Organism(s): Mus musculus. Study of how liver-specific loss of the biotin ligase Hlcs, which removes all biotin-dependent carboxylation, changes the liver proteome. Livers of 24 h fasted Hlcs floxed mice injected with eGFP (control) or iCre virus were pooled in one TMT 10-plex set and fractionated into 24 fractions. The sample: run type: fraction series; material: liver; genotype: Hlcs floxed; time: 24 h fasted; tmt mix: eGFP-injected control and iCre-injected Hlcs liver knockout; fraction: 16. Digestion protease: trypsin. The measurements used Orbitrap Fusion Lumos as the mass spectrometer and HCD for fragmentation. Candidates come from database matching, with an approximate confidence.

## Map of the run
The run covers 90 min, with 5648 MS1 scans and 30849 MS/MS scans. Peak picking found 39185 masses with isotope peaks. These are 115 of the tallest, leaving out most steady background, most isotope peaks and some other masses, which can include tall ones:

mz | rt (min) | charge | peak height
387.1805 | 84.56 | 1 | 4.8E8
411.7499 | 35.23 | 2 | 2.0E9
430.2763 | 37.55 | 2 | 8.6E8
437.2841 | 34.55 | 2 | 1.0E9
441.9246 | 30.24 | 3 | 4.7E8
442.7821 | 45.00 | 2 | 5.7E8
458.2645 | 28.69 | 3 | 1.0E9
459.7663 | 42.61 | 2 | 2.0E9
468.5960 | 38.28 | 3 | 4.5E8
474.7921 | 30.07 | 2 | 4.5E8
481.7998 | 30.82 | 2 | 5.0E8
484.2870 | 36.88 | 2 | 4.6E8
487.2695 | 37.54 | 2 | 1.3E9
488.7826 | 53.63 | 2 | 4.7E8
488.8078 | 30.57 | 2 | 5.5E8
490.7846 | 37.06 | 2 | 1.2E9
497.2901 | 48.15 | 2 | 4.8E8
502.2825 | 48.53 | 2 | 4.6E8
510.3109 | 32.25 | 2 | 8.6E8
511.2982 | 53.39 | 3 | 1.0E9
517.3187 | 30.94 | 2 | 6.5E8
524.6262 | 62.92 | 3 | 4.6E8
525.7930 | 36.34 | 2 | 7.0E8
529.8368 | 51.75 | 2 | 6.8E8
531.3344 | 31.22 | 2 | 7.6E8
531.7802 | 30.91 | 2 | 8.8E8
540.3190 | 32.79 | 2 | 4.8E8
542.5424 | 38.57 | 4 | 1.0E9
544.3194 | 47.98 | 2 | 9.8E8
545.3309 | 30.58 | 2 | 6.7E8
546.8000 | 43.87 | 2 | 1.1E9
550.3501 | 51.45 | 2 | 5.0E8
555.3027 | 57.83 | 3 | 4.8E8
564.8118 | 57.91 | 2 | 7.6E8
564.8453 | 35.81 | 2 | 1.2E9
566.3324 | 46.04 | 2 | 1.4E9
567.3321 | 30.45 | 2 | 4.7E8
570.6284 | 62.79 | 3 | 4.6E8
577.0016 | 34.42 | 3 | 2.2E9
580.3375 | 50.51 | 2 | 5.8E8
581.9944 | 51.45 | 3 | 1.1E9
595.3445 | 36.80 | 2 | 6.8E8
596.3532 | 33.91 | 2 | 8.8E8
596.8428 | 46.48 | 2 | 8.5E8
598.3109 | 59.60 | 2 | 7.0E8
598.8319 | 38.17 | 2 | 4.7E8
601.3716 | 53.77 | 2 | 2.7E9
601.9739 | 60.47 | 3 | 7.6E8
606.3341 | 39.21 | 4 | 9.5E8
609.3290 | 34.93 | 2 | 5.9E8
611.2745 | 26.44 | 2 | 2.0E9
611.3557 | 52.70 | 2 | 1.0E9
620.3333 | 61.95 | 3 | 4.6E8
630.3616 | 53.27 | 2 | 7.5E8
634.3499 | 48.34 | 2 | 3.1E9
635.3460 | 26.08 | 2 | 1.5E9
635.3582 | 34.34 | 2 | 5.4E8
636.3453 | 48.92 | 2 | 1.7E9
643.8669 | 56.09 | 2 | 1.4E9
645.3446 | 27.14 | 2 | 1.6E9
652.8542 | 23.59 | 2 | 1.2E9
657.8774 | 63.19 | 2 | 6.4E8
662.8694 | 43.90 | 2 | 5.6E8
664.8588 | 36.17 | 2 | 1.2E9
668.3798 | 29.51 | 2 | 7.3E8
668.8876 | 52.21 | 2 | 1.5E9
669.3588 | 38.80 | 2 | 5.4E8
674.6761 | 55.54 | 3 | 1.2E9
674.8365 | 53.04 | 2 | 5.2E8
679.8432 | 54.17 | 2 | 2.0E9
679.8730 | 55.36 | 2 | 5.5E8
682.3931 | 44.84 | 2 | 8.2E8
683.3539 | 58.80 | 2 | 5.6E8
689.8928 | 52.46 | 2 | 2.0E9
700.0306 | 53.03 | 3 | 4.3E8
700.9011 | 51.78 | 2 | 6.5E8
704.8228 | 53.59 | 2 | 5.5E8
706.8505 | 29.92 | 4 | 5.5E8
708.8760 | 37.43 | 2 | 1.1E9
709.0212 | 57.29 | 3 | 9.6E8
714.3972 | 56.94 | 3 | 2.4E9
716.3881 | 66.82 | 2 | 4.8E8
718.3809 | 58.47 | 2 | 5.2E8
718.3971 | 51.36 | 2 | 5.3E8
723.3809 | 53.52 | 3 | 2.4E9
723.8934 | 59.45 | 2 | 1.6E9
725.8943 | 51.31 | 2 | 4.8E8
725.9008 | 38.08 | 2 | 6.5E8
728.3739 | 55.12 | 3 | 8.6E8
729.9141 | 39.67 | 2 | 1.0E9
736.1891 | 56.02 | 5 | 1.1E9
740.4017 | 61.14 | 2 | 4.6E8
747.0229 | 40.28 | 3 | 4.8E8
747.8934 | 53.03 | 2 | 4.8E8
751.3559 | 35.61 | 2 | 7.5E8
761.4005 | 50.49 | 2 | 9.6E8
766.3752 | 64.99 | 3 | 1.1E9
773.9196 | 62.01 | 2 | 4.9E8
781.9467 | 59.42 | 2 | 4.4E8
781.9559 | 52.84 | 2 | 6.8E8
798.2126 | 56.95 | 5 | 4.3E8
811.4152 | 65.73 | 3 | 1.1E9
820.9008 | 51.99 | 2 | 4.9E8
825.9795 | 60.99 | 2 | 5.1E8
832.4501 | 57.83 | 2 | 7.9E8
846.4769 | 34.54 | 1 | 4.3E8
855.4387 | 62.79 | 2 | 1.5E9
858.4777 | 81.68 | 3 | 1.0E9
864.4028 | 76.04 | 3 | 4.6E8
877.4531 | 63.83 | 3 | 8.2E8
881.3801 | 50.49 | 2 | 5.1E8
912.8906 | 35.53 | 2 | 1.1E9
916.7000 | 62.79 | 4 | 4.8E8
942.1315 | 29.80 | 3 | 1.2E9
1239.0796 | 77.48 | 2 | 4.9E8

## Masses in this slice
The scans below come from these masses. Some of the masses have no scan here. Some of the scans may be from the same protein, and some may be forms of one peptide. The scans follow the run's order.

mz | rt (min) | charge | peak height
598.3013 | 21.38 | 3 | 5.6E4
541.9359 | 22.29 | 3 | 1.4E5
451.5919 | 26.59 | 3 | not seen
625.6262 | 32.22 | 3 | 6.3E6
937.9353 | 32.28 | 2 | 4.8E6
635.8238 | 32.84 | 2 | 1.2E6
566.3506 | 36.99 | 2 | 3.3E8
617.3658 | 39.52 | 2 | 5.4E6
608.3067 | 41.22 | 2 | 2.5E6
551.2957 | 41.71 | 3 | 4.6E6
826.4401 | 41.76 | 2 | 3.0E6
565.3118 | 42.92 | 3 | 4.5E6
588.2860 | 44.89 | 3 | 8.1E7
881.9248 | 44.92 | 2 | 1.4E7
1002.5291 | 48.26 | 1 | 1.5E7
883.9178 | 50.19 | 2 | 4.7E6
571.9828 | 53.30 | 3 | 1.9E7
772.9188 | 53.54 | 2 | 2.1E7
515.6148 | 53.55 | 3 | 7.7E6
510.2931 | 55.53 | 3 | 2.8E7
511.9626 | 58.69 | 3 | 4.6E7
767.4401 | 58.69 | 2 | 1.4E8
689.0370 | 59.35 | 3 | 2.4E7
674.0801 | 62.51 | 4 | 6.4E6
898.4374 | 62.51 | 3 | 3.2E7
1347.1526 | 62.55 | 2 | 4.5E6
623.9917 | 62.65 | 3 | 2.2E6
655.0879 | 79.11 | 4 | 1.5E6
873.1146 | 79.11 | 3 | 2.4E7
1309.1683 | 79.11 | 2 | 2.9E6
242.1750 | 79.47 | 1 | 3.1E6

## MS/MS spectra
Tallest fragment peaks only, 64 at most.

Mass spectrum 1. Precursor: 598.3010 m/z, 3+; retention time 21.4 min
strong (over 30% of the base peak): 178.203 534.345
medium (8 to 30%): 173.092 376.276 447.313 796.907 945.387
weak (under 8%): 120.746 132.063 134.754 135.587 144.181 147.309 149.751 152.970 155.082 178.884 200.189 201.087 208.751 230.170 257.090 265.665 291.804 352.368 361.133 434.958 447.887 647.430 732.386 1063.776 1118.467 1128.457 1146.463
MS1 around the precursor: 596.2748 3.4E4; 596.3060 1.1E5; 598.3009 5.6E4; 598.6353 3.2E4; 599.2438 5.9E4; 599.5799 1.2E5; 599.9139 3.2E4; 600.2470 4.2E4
Proposed peptides:
1) AEEENRSENSLSAK(tmt) (0.99)
Protein: GRB10-interacting GYF protein 2 (Gigyf2, Q6Y7W8)
Peaks accounted for:
173.092  a_2
201.087  b_2
230.170  intact tag
376.276  y_1
447.313  y_2
534.345  y_3
647.430  y_4
732.386  y_11^2
796.907  y_12^2
945.387  b_8
1118.467  a_10
1128.457  b_10-18
1146.463  b_10

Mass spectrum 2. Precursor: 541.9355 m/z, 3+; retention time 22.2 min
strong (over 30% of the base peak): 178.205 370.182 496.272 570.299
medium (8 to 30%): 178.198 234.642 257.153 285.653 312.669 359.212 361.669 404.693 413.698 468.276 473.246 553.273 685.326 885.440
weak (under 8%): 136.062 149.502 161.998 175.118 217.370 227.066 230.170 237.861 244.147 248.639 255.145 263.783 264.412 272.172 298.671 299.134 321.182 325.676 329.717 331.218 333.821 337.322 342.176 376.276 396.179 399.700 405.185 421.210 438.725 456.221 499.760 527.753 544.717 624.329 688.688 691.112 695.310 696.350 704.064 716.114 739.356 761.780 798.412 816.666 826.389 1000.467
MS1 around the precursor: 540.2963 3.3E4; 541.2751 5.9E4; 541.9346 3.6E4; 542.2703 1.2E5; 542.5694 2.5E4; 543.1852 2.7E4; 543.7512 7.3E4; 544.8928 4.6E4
Proposed peptides:
1) (tmt)-EHQDSLDPNSPR (0.99)
Protein: Cytochrome P450 2F2 (Cyp2f2, P33267)
Peaks accounted for:
175.118  y_1
230.170  intact tag
248.639  b_2^2
255.145  y_2-17
272.172  y_2
285.653  y_5^2
299.134  int PNS
312.669  b_3^2
331.218  a_1
342.176  y_3-17
359.212  b_1
361.669  b_4-17^2
370.182  b_4^2
404.693  b_5-18^2
405.185  b_5-17^2
413.698  b_5^2
456.221  y_4-17
468.276  a_2
473.246  y_4
496.272  b_2
527.753  b_7^2
553.273  y_5-17
570.299  y_5
624.329  b_3
685.326  y_6
739.356  b_4
798.412  y_7
826.389  b_5
885.440  y_8
1000.467  y_9

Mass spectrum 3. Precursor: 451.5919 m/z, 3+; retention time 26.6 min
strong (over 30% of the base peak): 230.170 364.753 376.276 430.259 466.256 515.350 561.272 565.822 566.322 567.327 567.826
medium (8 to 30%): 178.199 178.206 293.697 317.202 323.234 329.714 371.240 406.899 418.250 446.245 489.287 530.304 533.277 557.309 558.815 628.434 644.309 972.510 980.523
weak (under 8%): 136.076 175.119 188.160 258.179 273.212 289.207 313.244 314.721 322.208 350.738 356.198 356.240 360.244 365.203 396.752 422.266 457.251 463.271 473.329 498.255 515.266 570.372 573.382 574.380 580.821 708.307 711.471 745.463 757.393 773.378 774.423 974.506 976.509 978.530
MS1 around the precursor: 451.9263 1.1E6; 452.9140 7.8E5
Proposed peptides:
1) (tmt)-SEDM(ox)LRK(tmt) (0.95)
Protein: SEC14-like protein 4 (Sec14l4, Q8R0F9)
Peaks accounted for:
230.170  intact tag
258.179  y_2-17^2
289.207  a_1
314.721  y_3-17^2
317.202  b_1
323.234  y_3^2
364.753  y_4-64^2
376.276  y_1
396.752  y_4^2
418.250  a_2
430.259  prec-64^3
446.245  b_2
515.350  y_2-17
533.277  a_3
561.272  b_3
628.434  y_3-17
644.309  b_4-64
708.307  b_4
757.393  b_5-64

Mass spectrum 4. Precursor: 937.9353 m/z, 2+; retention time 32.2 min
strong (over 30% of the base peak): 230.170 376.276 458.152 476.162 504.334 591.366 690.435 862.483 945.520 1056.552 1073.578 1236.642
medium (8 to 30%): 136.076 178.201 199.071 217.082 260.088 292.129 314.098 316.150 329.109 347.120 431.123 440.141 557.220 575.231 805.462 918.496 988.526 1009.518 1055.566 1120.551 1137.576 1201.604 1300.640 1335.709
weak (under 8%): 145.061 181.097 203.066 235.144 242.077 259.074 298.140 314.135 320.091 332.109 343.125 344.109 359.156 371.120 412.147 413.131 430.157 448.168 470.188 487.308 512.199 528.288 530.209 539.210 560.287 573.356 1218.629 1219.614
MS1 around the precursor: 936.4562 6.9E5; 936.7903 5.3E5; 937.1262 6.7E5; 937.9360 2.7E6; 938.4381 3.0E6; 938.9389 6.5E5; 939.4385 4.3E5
Proposed peptides:
1) SGDSEVYQM(ox)GDVSQK(tmt) (0.99)
Protein: Single-stranded DNA-binding protein, mitochondrial (Ssbp1, Q9CYR0)
Peaks accounted for:
136.076  immonium Y
145.061  b_2
199.071  int SE-18
203.066  int DS
217.082  int SE
230.170  intact tag
242.077  b_3-18
260.088  b_3
292.129  int YQ
298.140  int SEV-18
314.098  int DSE-18
316.150  int SEV
320.091  int M(ox)GD
329.109  b_4-18
332.109  int DSE
347.120  b_4
359.156  int GDVS
376.276  y_1
448.168  a_5
458.152  b_5-18
476.162  b_5
487.308  y_2-17
504.334  y_2
557.220  b_6-18
560.287  y_8-18^2
573.356  y_3-18
575.231  b_6
591.366  y_3
690.435  y_4
805.462  y_5
862.483  y_6
945.520  y_7-64
1009.518  y_7
1073.578  y_8-64
1120.551  y_8-17
1137.576  y_8
1236.642  y_9-64
1300.640  y_9
1335.709  y_10-64

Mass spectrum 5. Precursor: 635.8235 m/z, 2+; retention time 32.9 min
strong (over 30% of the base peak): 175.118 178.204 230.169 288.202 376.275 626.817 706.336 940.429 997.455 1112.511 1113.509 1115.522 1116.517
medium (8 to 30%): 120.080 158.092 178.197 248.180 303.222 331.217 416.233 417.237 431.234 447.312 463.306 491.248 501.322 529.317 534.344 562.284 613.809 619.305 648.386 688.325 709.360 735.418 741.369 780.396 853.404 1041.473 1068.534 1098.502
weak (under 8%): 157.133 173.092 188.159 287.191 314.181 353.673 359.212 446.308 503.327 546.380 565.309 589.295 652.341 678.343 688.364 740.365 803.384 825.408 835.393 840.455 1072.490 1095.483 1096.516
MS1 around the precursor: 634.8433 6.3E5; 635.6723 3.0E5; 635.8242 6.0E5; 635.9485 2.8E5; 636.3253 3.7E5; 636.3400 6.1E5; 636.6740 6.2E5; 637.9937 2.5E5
Proposed peptides:
1) (tmt)-TC(cam)AGSFSGVR (0.99)
Protein: Tubulin-specific chaperone cofactor E-like protein (Tbcel, Q8C5W3)
Peaks accounted for:
120.080  immonium F
158.092  y_1-17
175.118  y_1
230.169  intact tag
303.222  a_1
314.181  y_3-17
331.217  b_1
491.248  b_2
562.284  b_3
565.309  y_5
619.305  b_4
626.817  prec-18^2
652.341  y_6
678.343  a_5
688.325  b_5-18
706.336  b_5
709.360  y_7
780.396  y_8
825.408  a_6
835.393  b_6-18
853.404  b_6
940.429  b_7
997.455  b_8
1068.534  a_9
1096.516  b_9

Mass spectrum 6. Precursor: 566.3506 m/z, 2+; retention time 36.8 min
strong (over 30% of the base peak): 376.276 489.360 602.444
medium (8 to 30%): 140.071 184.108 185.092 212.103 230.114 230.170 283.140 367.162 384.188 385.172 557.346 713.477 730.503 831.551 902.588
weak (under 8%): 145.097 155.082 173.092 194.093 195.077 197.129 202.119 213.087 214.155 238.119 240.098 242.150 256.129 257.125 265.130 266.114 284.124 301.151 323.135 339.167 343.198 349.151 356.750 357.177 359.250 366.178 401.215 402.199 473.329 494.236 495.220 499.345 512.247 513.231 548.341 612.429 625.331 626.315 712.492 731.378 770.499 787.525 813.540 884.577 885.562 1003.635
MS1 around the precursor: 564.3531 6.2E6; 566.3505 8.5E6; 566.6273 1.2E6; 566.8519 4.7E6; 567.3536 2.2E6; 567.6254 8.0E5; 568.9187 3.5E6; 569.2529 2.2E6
Proposed peptides:
1) QTATIIAGK(tmt) (0.75)
Peaks accounted for:
145.097  int TA-28
155.082  int TA-18
173.092  int TA
202.119  a_2
212.103  b_2-18
213.087  b_2-17
230.114  b_2
230.170  intact tag
242.150  int IAG
283.140  b_3-18
284.124  b_3-17
301.151  b_3
359.250  y_1-17
376.276  y_1
384.188  b_4-18
385.172  b_4-17
402.199  b_4
557.346  prec-18^2
713.477  y_5-17
730.503  y_5
813.540  y_6-18
831.551  y_6
884.577  y_7-18
885.562  y_7-17
902.588  y_7
1003.635  y_8

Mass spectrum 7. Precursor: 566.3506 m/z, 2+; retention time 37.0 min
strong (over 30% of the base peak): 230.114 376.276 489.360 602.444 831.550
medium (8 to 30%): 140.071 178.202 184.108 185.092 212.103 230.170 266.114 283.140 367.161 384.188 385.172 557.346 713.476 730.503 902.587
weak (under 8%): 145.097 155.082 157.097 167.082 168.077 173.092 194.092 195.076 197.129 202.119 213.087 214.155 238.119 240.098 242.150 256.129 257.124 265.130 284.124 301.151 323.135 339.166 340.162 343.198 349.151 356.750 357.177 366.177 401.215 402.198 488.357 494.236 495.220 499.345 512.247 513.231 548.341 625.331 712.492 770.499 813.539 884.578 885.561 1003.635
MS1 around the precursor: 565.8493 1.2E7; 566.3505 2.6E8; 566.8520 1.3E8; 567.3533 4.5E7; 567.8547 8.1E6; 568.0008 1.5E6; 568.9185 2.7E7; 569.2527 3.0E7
Proposed peptides:
1) QTATIIAGK(tmt) (0.75)
Peaks accounted for:
145.097  int TA-28
155.082  int TA-18
173.092  int TA
202.119  a_2
212.103  b_2-18
213.087  b_2-17
230.114  b_2
230.170  intact tag
242.150  int IAG
283.140  b_3-18
284.124  b_3-17
301.151  b_3
376.276  y_1
384.188  b_4-18
385.172  b_4-17
402.198  b_4
557.346  prec-18^2
713.476  y_5-17
730.503  y_5
813.539  y_6-18
831.550  y_6
884.578  y_7-18
885.561  y_7-17
902.587  y_7
1003.635  y_8

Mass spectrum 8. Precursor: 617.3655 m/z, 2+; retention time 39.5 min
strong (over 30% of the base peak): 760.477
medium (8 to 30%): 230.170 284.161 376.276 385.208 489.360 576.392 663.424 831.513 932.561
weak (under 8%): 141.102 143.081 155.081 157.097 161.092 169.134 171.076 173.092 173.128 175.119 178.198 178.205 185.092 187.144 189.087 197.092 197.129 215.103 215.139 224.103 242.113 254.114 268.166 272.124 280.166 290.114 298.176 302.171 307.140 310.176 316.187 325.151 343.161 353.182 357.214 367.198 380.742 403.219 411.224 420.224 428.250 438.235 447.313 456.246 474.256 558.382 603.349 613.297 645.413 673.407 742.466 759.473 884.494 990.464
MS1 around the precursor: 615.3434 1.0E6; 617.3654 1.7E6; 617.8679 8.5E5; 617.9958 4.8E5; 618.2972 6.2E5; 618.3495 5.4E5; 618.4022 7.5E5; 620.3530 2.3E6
Proposed peptides:
1) STLTAPSSLK(tmt) (0.99)
Protein: SEC24 homolog B, COPII coat complex component (Sec24b, Q80ZX0)
Peaks accounted for:
155.081  int TA-18
157.097  int PS-28
161.092  a_2
171.076  b_2-18
173.092  int TA
185.092  int PS
187.144  int TL-28
189.087  b_2
197.129  int TL-18
215.139  int TL
230.170  intact tag
254.114  int PSS-18
272.124  int PSS
284.161  b_3-18
298.176  int TLT-18
302.171  b_3
316.187  int TLT
343.161  int APSS
376.276  y_1
380.742  y_5^2
385.208  b_4-18
403.219  b_4
456.246  b_5-18
474.256  b_5
489.360  y_2
558.382  y_3-18
576.392  y_3
645.413  y_4-18
663.424  y_4
742.466  y_5-18
760.477  y_5
831.513  y_6
932.561  y_7

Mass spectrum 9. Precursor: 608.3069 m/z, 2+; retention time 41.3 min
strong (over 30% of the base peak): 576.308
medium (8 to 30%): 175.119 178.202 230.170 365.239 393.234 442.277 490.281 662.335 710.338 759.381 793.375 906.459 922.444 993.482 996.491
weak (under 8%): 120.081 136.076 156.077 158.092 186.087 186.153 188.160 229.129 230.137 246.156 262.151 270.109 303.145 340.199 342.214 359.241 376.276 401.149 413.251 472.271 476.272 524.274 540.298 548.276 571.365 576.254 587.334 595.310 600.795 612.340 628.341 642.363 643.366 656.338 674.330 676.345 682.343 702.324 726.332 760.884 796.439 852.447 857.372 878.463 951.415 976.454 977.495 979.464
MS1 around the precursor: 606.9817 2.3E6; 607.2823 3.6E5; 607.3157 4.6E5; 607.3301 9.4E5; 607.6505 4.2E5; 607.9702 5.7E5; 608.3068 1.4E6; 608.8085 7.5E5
Proposed peptides:
1) (tmt)-YM(ox)ADMIAR (0.55)
2) (tmt)-YMADM(ox)IAR (0.45)
The doubt is over which residue is modified.
Protein: Carboxymethylenebutenolidase homolog (Cmbl, Q8R1G2)
Peaks accounted for under the best match:
136.076  immonium Y
158.092  y_1-17
175.119  y_1
229.129  y_2-17
230.170  intact tag
246.156  y_2
342.214  y_3-17
359.241  y_3
365.239  a_1
393.234  b_1
472.271  y_4-18
476.272  b_2-64
490.281  y_4
576.308  prec-64^2
662.335  b_4-64
676.345  y_6
726.332  b_4
759.381  y_7-64
793.375  b_5-64
857.372  b_5
906.459  b_6-64
977.495  b_7-64

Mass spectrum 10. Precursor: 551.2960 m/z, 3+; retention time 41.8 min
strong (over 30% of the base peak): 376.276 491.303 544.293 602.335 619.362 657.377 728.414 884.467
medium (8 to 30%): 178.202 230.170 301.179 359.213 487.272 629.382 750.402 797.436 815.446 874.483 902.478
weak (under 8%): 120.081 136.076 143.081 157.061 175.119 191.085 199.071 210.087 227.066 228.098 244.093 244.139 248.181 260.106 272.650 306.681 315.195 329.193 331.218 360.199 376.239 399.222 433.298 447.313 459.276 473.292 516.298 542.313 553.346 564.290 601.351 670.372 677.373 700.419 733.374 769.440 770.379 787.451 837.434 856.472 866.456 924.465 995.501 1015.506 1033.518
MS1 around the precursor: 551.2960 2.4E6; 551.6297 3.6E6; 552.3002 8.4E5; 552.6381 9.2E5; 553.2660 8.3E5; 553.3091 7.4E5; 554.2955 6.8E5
Proposed peptides:
1) (tmt)-EQGIASSMQDK(tmt) (0.99)
Protein: 7-alpha-hydroxycholest-4-en-3-one 12-alpha-hydroxylase (Cyp8b1, O88962)
Peaks accounted for:
230.170  intact tag
244.093  int QD
260.106  int MQ
301.179  y_3-18^2
331.218  a_1
359.213  b_1
376.276  y_1
459.276  a_2
473.292  y_2-18
487.272  b_2
491.303  y_2
516.298  a_3
544.293  b_3
601.351  y_3-18
602.335  y_3-17
619.362  y_3
629.382  a_4
657.377  b_4
700.419  a_5
728.414  b_5
733.374  y_4-17
750.402  y_4
787.451  a_6
797.436  b_6-18
815.446  b_6
837.434  y_5
874.483  a_7
884.467  b_7-18
902.478  b_7
924.465  y_6
995.501  y_7
1015.506  b_8-18
1033.518  b_8

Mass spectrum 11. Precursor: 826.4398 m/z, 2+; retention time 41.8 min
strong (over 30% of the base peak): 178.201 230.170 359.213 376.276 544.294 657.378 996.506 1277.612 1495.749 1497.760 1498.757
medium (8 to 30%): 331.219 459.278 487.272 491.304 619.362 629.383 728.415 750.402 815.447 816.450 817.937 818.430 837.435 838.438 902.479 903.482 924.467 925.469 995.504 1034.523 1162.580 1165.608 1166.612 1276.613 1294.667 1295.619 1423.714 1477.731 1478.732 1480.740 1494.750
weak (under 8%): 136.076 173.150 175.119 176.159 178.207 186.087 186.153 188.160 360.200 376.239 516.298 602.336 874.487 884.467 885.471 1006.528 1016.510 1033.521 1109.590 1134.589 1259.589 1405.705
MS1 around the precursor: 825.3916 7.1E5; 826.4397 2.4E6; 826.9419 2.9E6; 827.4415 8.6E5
The same neutral mass as scan 10, at another charge and at about the same time. Recurring here: scan 10's b_8, y_1, y_2, y_3, y_4, y_5, y_6 and y_7.
Proposed peptides:
1) (tmt)-EQGIASSMQDK(tmt) (0.99)
Protein: 7-alpha-hydroxycholest-4-en-3-one 12-alpha-hydroxylase (Cyp8b1, O88962)
Peaks accounted for:
186.087  int QG
230.170  intact tag
331.219  a_1
359.213  b_1
376.276  y_1
459.278  a_2
487.272  b_2
491.304  y_2
516.298  a_3
544.294  b_3
602.336  y_3-17
619.362  y_3
629.383  a_4
657.378  b_4
728.415  b_5
750.402  y_4
815.447  b_6
837.435  y_5
838.438  y_5+i
874.487  a_7
884.467  b_7-18
885.471  b_7-18+i
902.479  b_7
924.467  y_6
995.504  y_7
1033.521  b_8
1165.608  y_9
1259.589  b_10-17
1276.613  b_10

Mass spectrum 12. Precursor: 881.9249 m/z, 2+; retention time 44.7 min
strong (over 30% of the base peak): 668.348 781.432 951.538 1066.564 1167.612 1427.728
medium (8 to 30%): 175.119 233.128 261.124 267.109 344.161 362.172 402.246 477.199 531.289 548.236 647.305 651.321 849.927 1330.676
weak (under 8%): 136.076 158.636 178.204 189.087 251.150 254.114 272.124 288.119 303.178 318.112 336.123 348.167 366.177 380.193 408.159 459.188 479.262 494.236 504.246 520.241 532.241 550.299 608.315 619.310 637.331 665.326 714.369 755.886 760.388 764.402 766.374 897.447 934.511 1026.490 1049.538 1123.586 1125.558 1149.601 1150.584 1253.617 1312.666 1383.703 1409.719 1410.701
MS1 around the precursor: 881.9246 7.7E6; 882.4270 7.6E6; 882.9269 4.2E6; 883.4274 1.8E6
Proposed peptides:
1) TSM(ox)PYTDAVIHEVQR (0.99)
Protein: Cytochrome P450 2F2 (Cyp2f2, P33267)
Peaks accounted for:
136.076  immonium Y
175.119  y_1
189.087  b_2
233.128  int PY-28
251.150  int IH
261.124  int PY
267.109  int HE
272.124  b_3-64
288.119  int TDA
303.178  y_2
318.112  b_3-18
336.123  b_3
344.161  int PYT-18
348.167  int HEV-18
362.172  int PYT
366.177  int HEV
380.193  int IHE
402.246  y_3
408.159  int M(ox)PY
477.199  int PYTD
479.262  int VIHE
494.236  int HEVQ
531.289  y_4
532.241  b_5-64
548.236  int PYTDA
647.305  int PYTDAV
651.321  y_5-17
668.348  y_5
714.369  y_12^2
764.402  y_6-17
781.432  y_6
849.927  prec-64^2
934.511  y_8-17
951.538  y_8
1049.538  y_9-17
1066.564  y_9
1149.601  y_10-18
1150.584  y_10-17
1167.612  y_10
1312.666  y_11-18
1330.676  y_11
1409.719  y_12-18
1410.701  y_12-17
1427.728  y_12

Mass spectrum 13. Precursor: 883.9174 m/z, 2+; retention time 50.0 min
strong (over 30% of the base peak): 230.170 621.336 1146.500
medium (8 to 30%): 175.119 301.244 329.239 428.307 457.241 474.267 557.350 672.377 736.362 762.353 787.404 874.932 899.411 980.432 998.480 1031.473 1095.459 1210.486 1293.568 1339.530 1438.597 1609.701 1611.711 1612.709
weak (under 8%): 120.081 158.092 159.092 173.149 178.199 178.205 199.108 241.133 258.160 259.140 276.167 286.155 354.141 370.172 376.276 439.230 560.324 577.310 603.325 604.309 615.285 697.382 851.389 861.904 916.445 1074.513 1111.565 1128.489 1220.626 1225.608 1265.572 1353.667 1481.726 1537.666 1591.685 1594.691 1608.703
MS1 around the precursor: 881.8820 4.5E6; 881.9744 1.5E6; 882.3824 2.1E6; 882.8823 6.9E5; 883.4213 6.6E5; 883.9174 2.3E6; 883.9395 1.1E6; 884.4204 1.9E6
Proposed peptides:
1) (tmt)-VVEDDEDDFPTTR (0.99)
Protein: Ceramide transfer protein (Cert1, Q9EQG9)
Peaks accounted for:
120.081  immonium F
158.092  y_1-17
175.119  y_1
199.108  int PT
230.170  intact tag
259.140  y_2-17
276.167  y_2
301.244  a_1
329.239  b_1
428.307  b_2
457.241  y_4-17
474.267  y_4
557.350  b_3
603.325  y_5-18
604.309  y_5-17
621.336  y_5
672.377  b_4
736.362  y_6
787.404  b_5
851.389  y_7
916.445  b_6
980.432  y_8
1031.473  b_7
1095.459  y_9
1128.489  b_8-18
1146.500  b_8
1210.486  y_10
1265.572  a_9
1293.568  b_9
1339.530  y_11
1438.597  y_12

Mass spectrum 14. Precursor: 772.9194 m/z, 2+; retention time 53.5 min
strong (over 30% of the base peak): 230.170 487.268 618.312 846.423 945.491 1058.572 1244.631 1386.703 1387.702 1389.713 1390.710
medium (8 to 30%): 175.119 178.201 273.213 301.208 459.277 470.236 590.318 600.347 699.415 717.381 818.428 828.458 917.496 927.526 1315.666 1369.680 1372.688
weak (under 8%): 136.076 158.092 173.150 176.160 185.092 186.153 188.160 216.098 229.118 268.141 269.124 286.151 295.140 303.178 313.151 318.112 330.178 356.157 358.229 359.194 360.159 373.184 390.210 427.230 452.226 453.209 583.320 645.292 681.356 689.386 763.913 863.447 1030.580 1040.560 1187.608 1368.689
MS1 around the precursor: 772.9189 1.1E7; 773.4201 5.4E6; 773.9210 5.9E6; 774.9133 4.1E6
Proposed peptides:
1) (tmt)-AGEMVEVLPSQR (0.99)
Protein: SEC14-like protein 4 (Sec14l4, Q8R0F9)
Peaks accounted for:
158.092  y_1-17
175.119  y_1
185.092  int PS
216.098  int SQ
229.118  int VE
230.170  intact tag
273.213  a_1
286.151  y_2-17
295.140  int PSQ-18
301.208  b_1
303.178  y_2
313.151  int PSQ
318.112  int GEM
358.229  b_2
360.159  int EMV
373.184  y_3-17
390.210  y_3
459.277  a_3
470.236  y_4-17
487.268  b_3
583.320  y_5-17
590.318  a_4
600.347  y_5
618.312  b_4
689.386  a_5
699.415  y_6
717.381  b_5
763.913  prec-18^2
818.428  a_6
828.458  y_7
846.423  b_6
917.496  a_7
927.526  y_8
945.491  b_7
1030.580  a_8
1040.560  b_8-18
1058.572  b_8
1187.608  y_10
1244.631  y_11

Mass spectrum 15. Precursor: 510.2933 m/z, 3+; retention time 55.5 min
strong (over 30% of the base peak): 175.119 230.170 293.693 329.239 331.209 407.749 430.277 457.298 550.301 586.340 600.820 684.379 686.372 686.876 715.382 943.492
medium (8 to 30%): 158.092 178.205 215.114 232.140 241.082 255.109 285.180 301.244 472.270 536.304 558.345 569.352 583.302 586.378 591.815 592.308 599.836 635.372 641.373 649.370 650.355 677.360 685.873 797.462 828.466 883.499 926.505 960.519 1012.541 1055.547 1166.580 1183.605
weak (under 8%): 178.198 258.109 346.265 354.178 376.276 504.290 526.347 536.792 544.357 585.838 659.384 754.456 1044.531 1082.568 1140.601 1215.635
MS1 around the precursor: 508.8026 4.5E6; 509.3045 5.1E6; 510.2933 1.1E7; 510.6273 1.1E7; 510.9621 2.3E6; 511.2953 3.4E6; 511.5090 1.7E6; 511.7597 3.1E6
Proposed peptides:
1) (tmt)-VQEEIDRVVGR (0.99)
Protein: Cytochrome P450 2F2 (Cyp2f2, P33267) (or a close relative)
Peaks accounted for:
158.092  y_1-17
175.119  y_1
215.114  y_2-17
230.170  intact tag
232.140  y_2
258.109  int QE
285.180  y_5-17^2
293.693  y_5^2
301.244  a_1
329.239  b_1
331.209  y_3
407.749  y_7^2
430.277  y_4
457.298  b_2
472.270  y_8^2
504.290  prec-18^3
536.792  y_9^2
550.301  b_7^2
558.345  a_3
569.352  y_5-17
586.340  b_3
586.378  y_5
591.815  y_10-18^2
592.308  y_10-17^2
599.836  b_8^2
600.820  y_10^2
649.370  b_9^2
684.379  y_6-17
715.382  b_4
797.462  y_7-17
828.466  b_5
926.505  y_8-17
943.492  b_6
1055.547  y_9-17
1082.568  b_7-17
1183.605  y_10-17

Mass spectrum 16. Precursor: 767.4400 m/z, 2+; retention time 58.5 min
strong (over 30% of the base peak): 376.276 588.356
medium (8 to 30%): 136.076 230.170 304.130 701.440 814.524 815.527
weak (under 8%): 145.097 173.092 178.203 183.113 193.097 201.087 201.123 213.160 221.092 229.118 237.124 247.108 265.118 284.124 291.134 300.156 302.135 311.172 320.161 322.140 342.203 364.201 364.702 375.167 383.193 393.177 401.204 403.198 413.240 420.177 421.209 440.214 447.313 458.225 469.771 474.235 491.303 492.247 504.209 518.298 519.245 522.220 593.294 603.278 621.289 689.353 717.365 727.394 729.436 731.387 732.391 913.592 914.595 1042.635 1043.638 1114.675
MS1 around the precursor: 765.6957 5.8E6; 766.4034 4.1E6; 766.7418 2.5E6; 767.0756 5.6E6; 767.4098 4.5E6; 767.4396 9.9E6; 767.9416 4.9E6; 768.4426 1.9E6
Proposed peptides:
1) VGYTAEVLLPDK(tmt) (0.99)
Protein: SEC14-like protein 4 (Sec14l4, Q8R0F9)
Peaks accounted for:
136.076  immonium Y
145.097  int TA-28
173.092  int TA
193.097  int GY-28
201.087  int AE
201.123  int EV-28
213.160  int VL
221.092  int GY
229.118  int EV
230.170  intact tag
237.124  int YT-28
247.108  int YT-18
265.118  int YT
284.124  int TAE-18
300.156  int AEV
302.135  int TAE
304.130  int GYT-18
320.161  b_3
322.140  int GYT
342.203  int EVL
376.276  y_1
393.177  int GYTA
401.204  int TAEV
403.198  b_4-18
413.240  int AEVL
421.209  b_4
474.235  b_5-18
491.303  y_2
492.247  b_5
588.356  y_3
593.294  a_6
603.278  b_6-18
621.289  b_6
701.440  y_4
814.524  y_5
913.592  y_6
1042.635  y_7

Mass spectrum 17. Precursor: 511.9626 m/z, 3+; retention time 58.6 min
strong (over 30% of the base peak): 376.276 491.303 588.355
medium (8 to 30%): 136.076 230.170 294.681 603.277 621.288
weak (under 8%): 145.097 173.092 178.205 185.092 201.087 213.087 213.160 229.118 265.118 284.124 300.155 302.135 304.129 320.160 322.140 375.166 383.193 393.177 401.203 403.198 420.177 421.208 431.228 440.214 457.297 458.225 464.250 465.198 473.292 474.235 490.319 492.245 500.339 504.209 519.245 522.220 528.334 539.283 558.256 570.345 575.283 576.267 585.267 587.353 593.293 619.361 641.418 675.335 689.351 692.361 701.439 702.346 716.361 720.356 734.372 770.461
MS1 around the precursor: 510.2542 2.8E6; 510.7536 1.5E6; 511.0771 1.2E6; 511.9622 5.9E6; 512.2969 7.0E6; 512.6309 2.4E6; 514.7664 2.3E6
The same neutral mass as scan 16, in a different charge state and at about the same time. The peaks in common include scan 16's b_3, b_4, b_5, b_6, y_1, y_2, y_3 and y_4.
Proposed peptides:
1) VGYTAEVLLPDK(tmt) (0.99)
Protein: SEC14-like protein 4 (Sec14l4, Q8R0F9)
Peaks accounted for:
136.076  immonium Y
145.097  int TA-28
173.092  int TA
185.092  int PD-28
201.087  int AE
213.087  int PD
213.160  int VL
229.118  int EV
230.170  intact tag
265.118  int YT
284.124  int TAE-18
294.681  y_3^2
300.155  int AEV
302.135  int TAE
304.129  int GYT-18
320.160  b_3
322.140  int GYT
376.276  y_1
393.177  int GYTA
401.203  int TAEV
403.198  b_4-18
421.208  b_4
457.297  y_6^2
464.250  a_5
465.198  int YTAE
473.292  y_2-18
474.235  b_5-18
491.303  y_2
492.245  b_5
570.345  y_3-18
588.355  y_3
593.293  a_6
603.277  b_6-18
621.288  b_6
692.361  a_7
701.439  y_4
702.346  b_7-18
720.356  b_7

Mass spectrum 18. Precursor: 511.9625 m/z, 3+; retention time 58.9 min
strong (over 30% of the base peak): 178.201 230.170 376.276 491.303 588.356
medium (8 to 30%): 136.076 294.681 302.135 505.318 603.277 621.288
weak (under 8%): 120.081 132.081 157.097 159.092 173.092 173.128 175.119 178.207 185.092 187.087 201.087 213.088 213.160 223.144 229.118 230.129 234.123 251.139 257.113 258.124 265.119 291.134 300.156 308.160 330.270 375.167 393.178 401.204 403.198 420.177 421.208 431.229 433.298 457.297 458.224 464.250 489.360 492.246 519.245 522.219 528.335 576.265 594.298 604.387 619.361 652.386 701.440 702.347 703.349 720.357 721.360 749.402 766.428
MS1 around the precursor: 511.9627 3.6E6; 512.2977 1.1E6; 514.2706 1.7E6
The same neutral mass as scan 16, at another charge and at about the same time. The peaks in common include that scan's b_4, b_5, b_6, y_1, y_2, y_3 and y_4.
Proposed peptides:
1) VGYTAEVLLPDK(tmt) (0.99)
Protein: SEC14-like protein 4 (Sec14l4, Q8R0F9)
Peaks accounted for:
136.076  immonium Y
157.097  b_2
173.092  int TA
185.092  int PD-28
201.087  int AE
213.088  int PD
213.160  int VL
229.118  int EV
230.170  intact tag
265.119  int YT
294.681  y_3^2
300.156  int AEV
302.135  int TAE
376.276  y_1
393.178  int GYTA
401.204  int TAEV
403.198  b_4-18
421.208  b_4
457.297  y_6^2
464.250  a_5
491.303  y_2
492.246  b_5
588.356  y_3
603.277  b_6-18
621.288  b_6
701.440  y_4
702.347  b_7-18
720.357  b_7

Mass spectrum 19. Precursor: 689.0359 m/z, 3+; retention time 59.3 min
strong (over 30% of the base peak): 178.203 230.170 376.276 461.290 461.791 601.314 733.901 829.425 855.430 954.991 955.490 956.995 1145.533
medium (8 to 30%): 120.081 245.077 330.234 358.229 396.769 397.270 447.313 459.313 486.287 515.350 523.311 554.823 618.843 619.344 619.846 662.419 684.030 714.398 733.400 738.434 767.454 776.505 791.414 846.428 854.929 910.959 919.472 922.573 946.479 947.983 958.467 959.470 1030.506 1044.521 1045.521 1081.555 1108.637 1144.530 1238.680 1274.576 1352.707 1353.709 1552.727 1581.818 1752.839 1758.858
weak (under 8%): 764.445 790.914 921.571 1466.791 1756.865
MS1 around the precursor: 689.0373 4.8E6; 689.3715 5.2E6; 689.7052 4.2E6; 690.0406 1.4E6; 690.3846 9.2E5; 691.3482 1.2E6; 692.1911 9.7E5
Proposed peptides:
1) (tmt)-QQDLDEADELFRK(tmt) (0.99)
Protein: 7-alpha-hydroxycholest-4-en-3-one 12-alpha-hydroxylase (Cyp8b1, O88962)
Peaks accounted for:
120.081  immonium F
230.170  intact tag
330.234  a_1
358.229  b_1
376.276  y_1
396.769  y_4^2
461.290  y_5^2
486.287  b_2
515.350  y_2-17
601.314  b_3
618.843  y_8^2
662.419  y_3-17
714.398  b_4
829.425  b_5
921.571  y_5
958.467  b_6
1144.530  b_8

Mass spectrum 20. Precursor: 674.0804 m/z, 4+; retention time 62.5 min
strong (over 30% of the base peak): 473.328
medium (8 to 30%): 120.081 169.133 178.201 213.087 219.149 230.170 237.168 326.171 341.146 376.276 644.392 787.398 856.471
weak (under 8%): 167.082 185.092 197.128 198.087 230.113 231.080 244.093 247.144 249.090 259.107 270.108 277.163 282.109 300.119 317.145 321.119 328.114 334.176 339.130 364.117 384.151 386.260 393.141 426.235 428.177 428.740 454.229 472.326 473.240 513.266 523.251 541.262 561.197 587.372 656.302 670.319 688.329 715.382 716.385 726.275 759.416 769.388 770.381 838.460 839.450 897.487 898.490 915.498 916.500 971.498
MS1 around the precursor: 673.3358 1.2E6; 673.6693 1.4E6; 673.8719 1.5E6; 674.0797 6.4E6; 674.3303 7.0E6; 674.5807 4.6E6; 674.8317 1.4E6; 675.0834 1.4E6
Proposed peptides:
1) FVSPDQLPVEFGGTM(ox)TDPDGNPK(tmt) (0.85)
Protein: SEC14-like protein 4 (Sec14l4, Q8R0F9)
Peaks accounted for:
120.081  immonium F
167.082  int SP-18
169.133  int PV-28
185.092  int SP
197.128  int PV
213.087  int PD
219.149  a_2
230.170  intact tag
231.080  int TM(ox)-18
237.168  y_2^2
244.093  int DQ
247.144  b_2
249.090  int TM(ox)
270.108  int PDG
282.109  int SPD-18
300.119  int SPD
326.171  int PVE
328.114  int DPD
334.176  b_3
341.146  int PDQ
364.117  int M(ox)TD
376.276  y_1
384.151  int PDGN
428.177  int SPDQ
428.740  y_6^2
454.229  int PDQL
473.240  int PVEF
473.328  y_2
587.372  y_3
644.392  y_4
656.302  b_6-18
759.416  y_5
769.388  b_7-18
787.398  b_7
838.460  y_6-18
839.450  y_6-17
856.471  y_6
971.498  y_7

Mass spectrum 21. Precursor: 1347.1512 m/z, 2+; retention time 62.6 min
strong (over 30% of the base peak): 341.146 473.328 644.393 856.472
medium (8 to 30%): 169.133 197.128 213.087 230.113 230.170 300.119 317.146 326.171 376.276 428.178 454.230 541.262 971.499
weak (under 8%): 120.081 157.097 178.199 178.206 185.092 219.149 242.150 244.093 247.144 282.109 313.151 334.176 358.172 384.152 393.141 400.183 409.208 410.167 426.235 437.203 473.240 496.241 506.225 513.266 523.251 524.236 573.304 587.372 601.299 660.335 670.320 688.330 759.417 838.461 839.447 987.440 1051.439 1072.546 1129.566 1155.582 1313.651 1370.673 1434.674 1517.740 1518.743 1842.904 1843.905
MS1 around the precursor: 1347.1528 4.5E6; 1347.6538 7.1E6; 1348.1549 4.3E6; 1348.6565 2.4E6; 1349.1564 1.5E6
The same neutral mass as scan 20, at another charge and at about the same time. Recurring here: scan 20's b_3, y_1, y_2, y_3, y_4, y_5, y_6 and y_7.
Proposed peptides:
1) FVSPDQLPVEFGGTM(ox)TDPDGNPK(tmt) (0.98)
Protein: SEC14-like protein 4 (Sec14l4, Q8R0F9)
Peaks accounted for:
120.081  immonium F
157.097  int SP-28
169.133  int PV-28
185.092  int SP
197.128  int PV
213.087  int PD
219.149  a_2
230.170  intact tag
242.150  int QL
244.093  int DQ
247.144  b_2
282.109  int SPD-18
300.119  int SPD
326.171  int PVE
334.176  b_3
341.146  int PDQ
376.276  y_1
384.152  int PDGN
428.178  int SPDQ
454.230  int PDQL
473.240  int PVEF
473.328  y_2
587.372  y_3
644.393  y_4
759.417  y_5
838.461  y_6-18
839.447  y_6-17
856.472  y_6
971.499  y_7
1072.546  y_8
1155.582  y_9-64
1313.651  y_11-64
1370.673  y_12-64
1434.674  y_12
1517.740  y_13-64
1518.743  y_13-64+i
1842.904  y_16-64
1843.905  y_16-64+i

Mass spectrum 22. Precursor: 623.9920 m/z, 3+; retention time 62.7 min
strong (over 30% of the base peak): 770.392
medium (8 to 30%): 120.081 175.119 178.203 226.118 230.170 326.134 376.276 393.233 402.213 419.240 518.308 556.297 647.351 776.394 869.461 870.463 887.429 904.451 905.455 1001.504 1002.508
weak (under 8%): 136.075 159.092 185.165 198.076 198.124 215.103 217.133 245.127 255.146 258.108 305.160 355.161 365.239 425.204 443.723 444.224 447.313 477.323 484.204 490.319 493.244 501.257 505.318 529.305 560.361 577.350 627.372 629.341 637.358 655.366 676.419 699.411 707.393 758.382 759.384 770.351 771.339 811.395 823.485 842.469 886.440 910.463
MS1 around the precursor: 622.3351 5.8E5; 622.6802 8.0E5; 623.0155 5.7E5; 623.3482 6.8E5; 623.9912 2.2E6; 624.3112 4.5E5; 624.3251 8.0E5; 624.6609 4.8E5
Proposed peptides:
1) (tmt)-YYVDVPQEEVPFR (0.99)
Protein: Tubulin-specific chaperone cofactor E-like protein (Tbcel, Q8C5W3)
Peaks accounted for:
120.081  immonium F
136.075  immonium Y
175.119  y_1
198.124  int PQ-28
215.103  int VD
217.133  int PF-28
226.118  int PQ
230.170  intact tag
245.127  int PF
258.108  int QE
305.160  y_2-17
355.161  int PQE
365.239  a_1
393.233  b_1
402.213  y_3-17
419.240  y_3
443.723  y_7-18^2
484.204  int PQEE
501.257  y_8^2
518.308  y_4
556.297  b_2
627.372  a_3
629.341  y_5-18
637.358  b_3-18
647.351  y_5
655.366  b_3
758.382  y_6-18
770.392  b_4
776.394  y_6
869.461  b_5
870.463  b_5+i
886.440  y_7-18
887.429  y_7-17
904.451  y_7
1001.504  y_8
1002.508  y_8+i

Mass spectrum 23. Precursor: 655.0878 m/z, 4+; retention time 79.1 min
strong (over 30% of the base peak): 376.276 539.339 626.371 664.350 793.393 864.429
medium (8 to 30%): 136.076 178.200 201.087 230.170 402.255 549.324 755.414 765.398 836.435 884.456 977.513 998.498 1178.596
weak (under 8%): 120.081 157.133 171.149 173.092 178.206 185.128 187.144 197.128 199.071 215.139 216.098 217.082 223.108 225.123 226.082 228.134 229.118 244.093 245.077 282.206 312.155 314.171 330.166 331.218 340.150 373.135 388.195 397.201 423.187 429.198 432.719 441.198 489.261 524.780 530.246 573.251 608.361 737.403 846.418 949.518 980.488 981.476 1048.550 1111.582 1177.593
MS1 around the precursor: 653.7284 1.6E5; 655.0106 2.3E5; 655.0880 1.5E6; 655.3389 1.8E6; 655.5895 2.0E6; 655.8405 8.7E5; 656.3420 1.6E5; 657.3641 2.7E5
Proposed peptides:
1) (tmt)-TAFDEAIAELDTLNEESYK(tmt) (0.99)
Protein: 14-3-3 protein beta/alpha (Ywhab, Q9CQV8)
Peaks accounted for:
120.081  immonium F
136.076  immonium Y
157.133  int AI-28
173.092  int EA-28
185.128  int AI
187.144  int TL-28
197.128  int TL-18
199.071  int DT-18
201.087  int EA
215.139  int TL
216.098  int NE-28
217.082  int DT
226.082  int NE-18
228.134  int LN
229.118  int LD
230.170  intact tag
244.093  int NE
245.077  int DE
312.155  int LDT-18
314.171  int EAI
330.166  int LDT
331.218  b_1
373.135  int NEE
376.276  y_1
402.255  b_2
429.198  int DEAI
539.339  y_2
549.324  b_3
608.361  y_3-18
626.371  y_3
664.350  b_4
737.403  y_4-18
755.414  y_4
765.398  a_5
793.393  b_5
836.435  a_6
846.418  b_6-18
864.429  b_6
884.456  y_5
949.518  a_7
977.513  b_7
980.488  y_6-18
981.476  y_6-17
998.498  y_6
1048.550  b_8
1111.582  y_7
1177.593  b_9
1178.596  b_9+i

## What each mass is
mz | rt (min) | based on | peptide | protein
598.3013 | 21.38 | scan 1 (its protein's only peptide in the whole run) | AEEENRSENSLSAK(tmt) | Gigyf2 (rests on one peptide)
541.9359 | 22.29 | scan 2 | (tmt)-EHQDSLDPNSPR | Cyp2f2
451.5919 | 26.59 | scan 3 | (tmt)-SEDM(ox)LRK(tmt) | Sec14l4
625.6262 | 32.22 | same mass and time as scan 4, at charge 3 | SGDSEVYQM(ox)GDVSQK(tmt) | Ssbp1
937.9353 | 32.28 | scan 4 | SGDSEVYQM(ox)GDVSQK(tmt) | Ssbp1
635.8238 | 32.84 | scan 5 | (tmt)-TC(cam)AGSFSGVR | Tbcel
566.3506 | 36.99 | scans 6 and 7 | QTATIIAGK(tmt) (uncertain) | -
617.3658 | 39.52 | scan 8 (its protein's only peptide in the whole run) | STLTAPSSLK(tmt) | Sec24b (rests on one peptide)
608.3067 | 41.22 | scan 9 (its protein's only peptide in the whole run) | (tmt)-YM(ox)ADMIAR (site uncertain) | Cmbl (rests on one peptide)
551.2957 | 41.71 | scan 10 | (tmt)-EQGIASSMQDK(tmt) | Cyp8b1
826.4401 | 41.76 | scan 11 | (tmt)-EQGIASSMQDK(tmt) | Cyp8b1
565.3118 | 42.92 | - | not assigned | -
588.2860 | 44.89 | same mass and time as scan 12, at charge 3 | TSM(ox)PYTDAVIHEVQR | Cyp2f2
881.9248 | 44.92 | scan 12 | TSM(ox)PYTDAVIHEVQR | Cyp2f2
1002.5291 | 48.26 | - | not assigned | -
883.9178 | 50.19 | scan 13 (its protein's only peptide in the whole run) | (tmt)-VVEDDEDDFPTTR | Cert1 (rests on one peptide)
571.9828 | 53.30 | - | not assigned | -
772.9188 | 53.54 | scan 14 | (tmt)-AGEMVEVLPSQR | Sec14l4
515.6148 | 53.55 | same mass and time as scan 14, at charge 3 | (tmt)-AGEMVEVLPSQR | Sec14l4
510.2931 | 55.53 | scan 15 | (tmt)-VQEEIDRVVGR | Cyp2f2 (or a close relative)
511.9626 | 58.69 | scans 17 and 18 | VGYTAEVLLPDK(tmt) | Sec14l4
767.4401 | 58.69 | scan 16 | VGYTAEVLLPDK(tmt) | Sec14l4
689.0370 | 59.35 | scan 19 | (tmt)-QQDLDEADELFRK(tmt) | Cyp8b1
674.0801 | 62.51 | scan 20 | FVSPDQLPVEFGGTM(ox)TDPDGNPK(tmt) | Sec14l4
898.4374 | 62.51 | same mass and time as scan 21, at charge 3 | FVSPDQLPVEFGGTM(ox)TDPDGNPK(tmt) | Sec14l4
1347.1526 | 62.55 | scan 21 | FVSPDQLPVEFGGTM(ox)TDPDGNPK(tmt) | Sec14l4
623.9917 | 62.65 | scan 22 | (tmt)-YYVDVPQEEVPFR | Tbcel
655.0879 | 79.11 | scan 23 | (tmt)-TAFDEAIAELDTLNEESYK(tmt) | Ywhab
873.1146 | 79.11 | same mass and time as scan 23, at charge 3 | (tmt)-TAFDEAIAELDTLNEESYK(tmt) | Ywhab
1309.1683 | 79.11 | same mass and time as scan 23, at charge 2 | (tmt)-TAFDEAIAELDTLNEESYK(tmt) | Ywhab
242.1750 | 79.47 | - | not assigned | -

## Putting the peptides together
- Scans 2, 12 and 15: 3 peptides of Cytochrome P450 2F2 (Cyp2f2, P33267). These scans cover residues 251-262, 324-334 and 344-358 of its 491 residues. 1 of the peptides could also come from a close relative.
- Scans 3, 14, 16, 17, 18, 20 and 21: 4 peptides of SEC14-like protein 4 (Sec14l4, Q8R0F9). These scans cover residues 52-58, 231-253, 330-341 and 377-388 of its 403 residues.
- Scans 5 and 22: 2 peptides of Tubulin-specific chaperone cofactor E-like protein (Tbcel, Q8C5W3). These scans cover residues 120-129 and 307-319 of its 424 residues.
- Scans 10, 11 and 19: 2 peptides of 7-alpha-hydroxycholest-4-en-3-one 12-alpha-hydroxylase (Cyp8b1, O88962). These scans cover residues 192-204 and 263-273 of its 500 residues.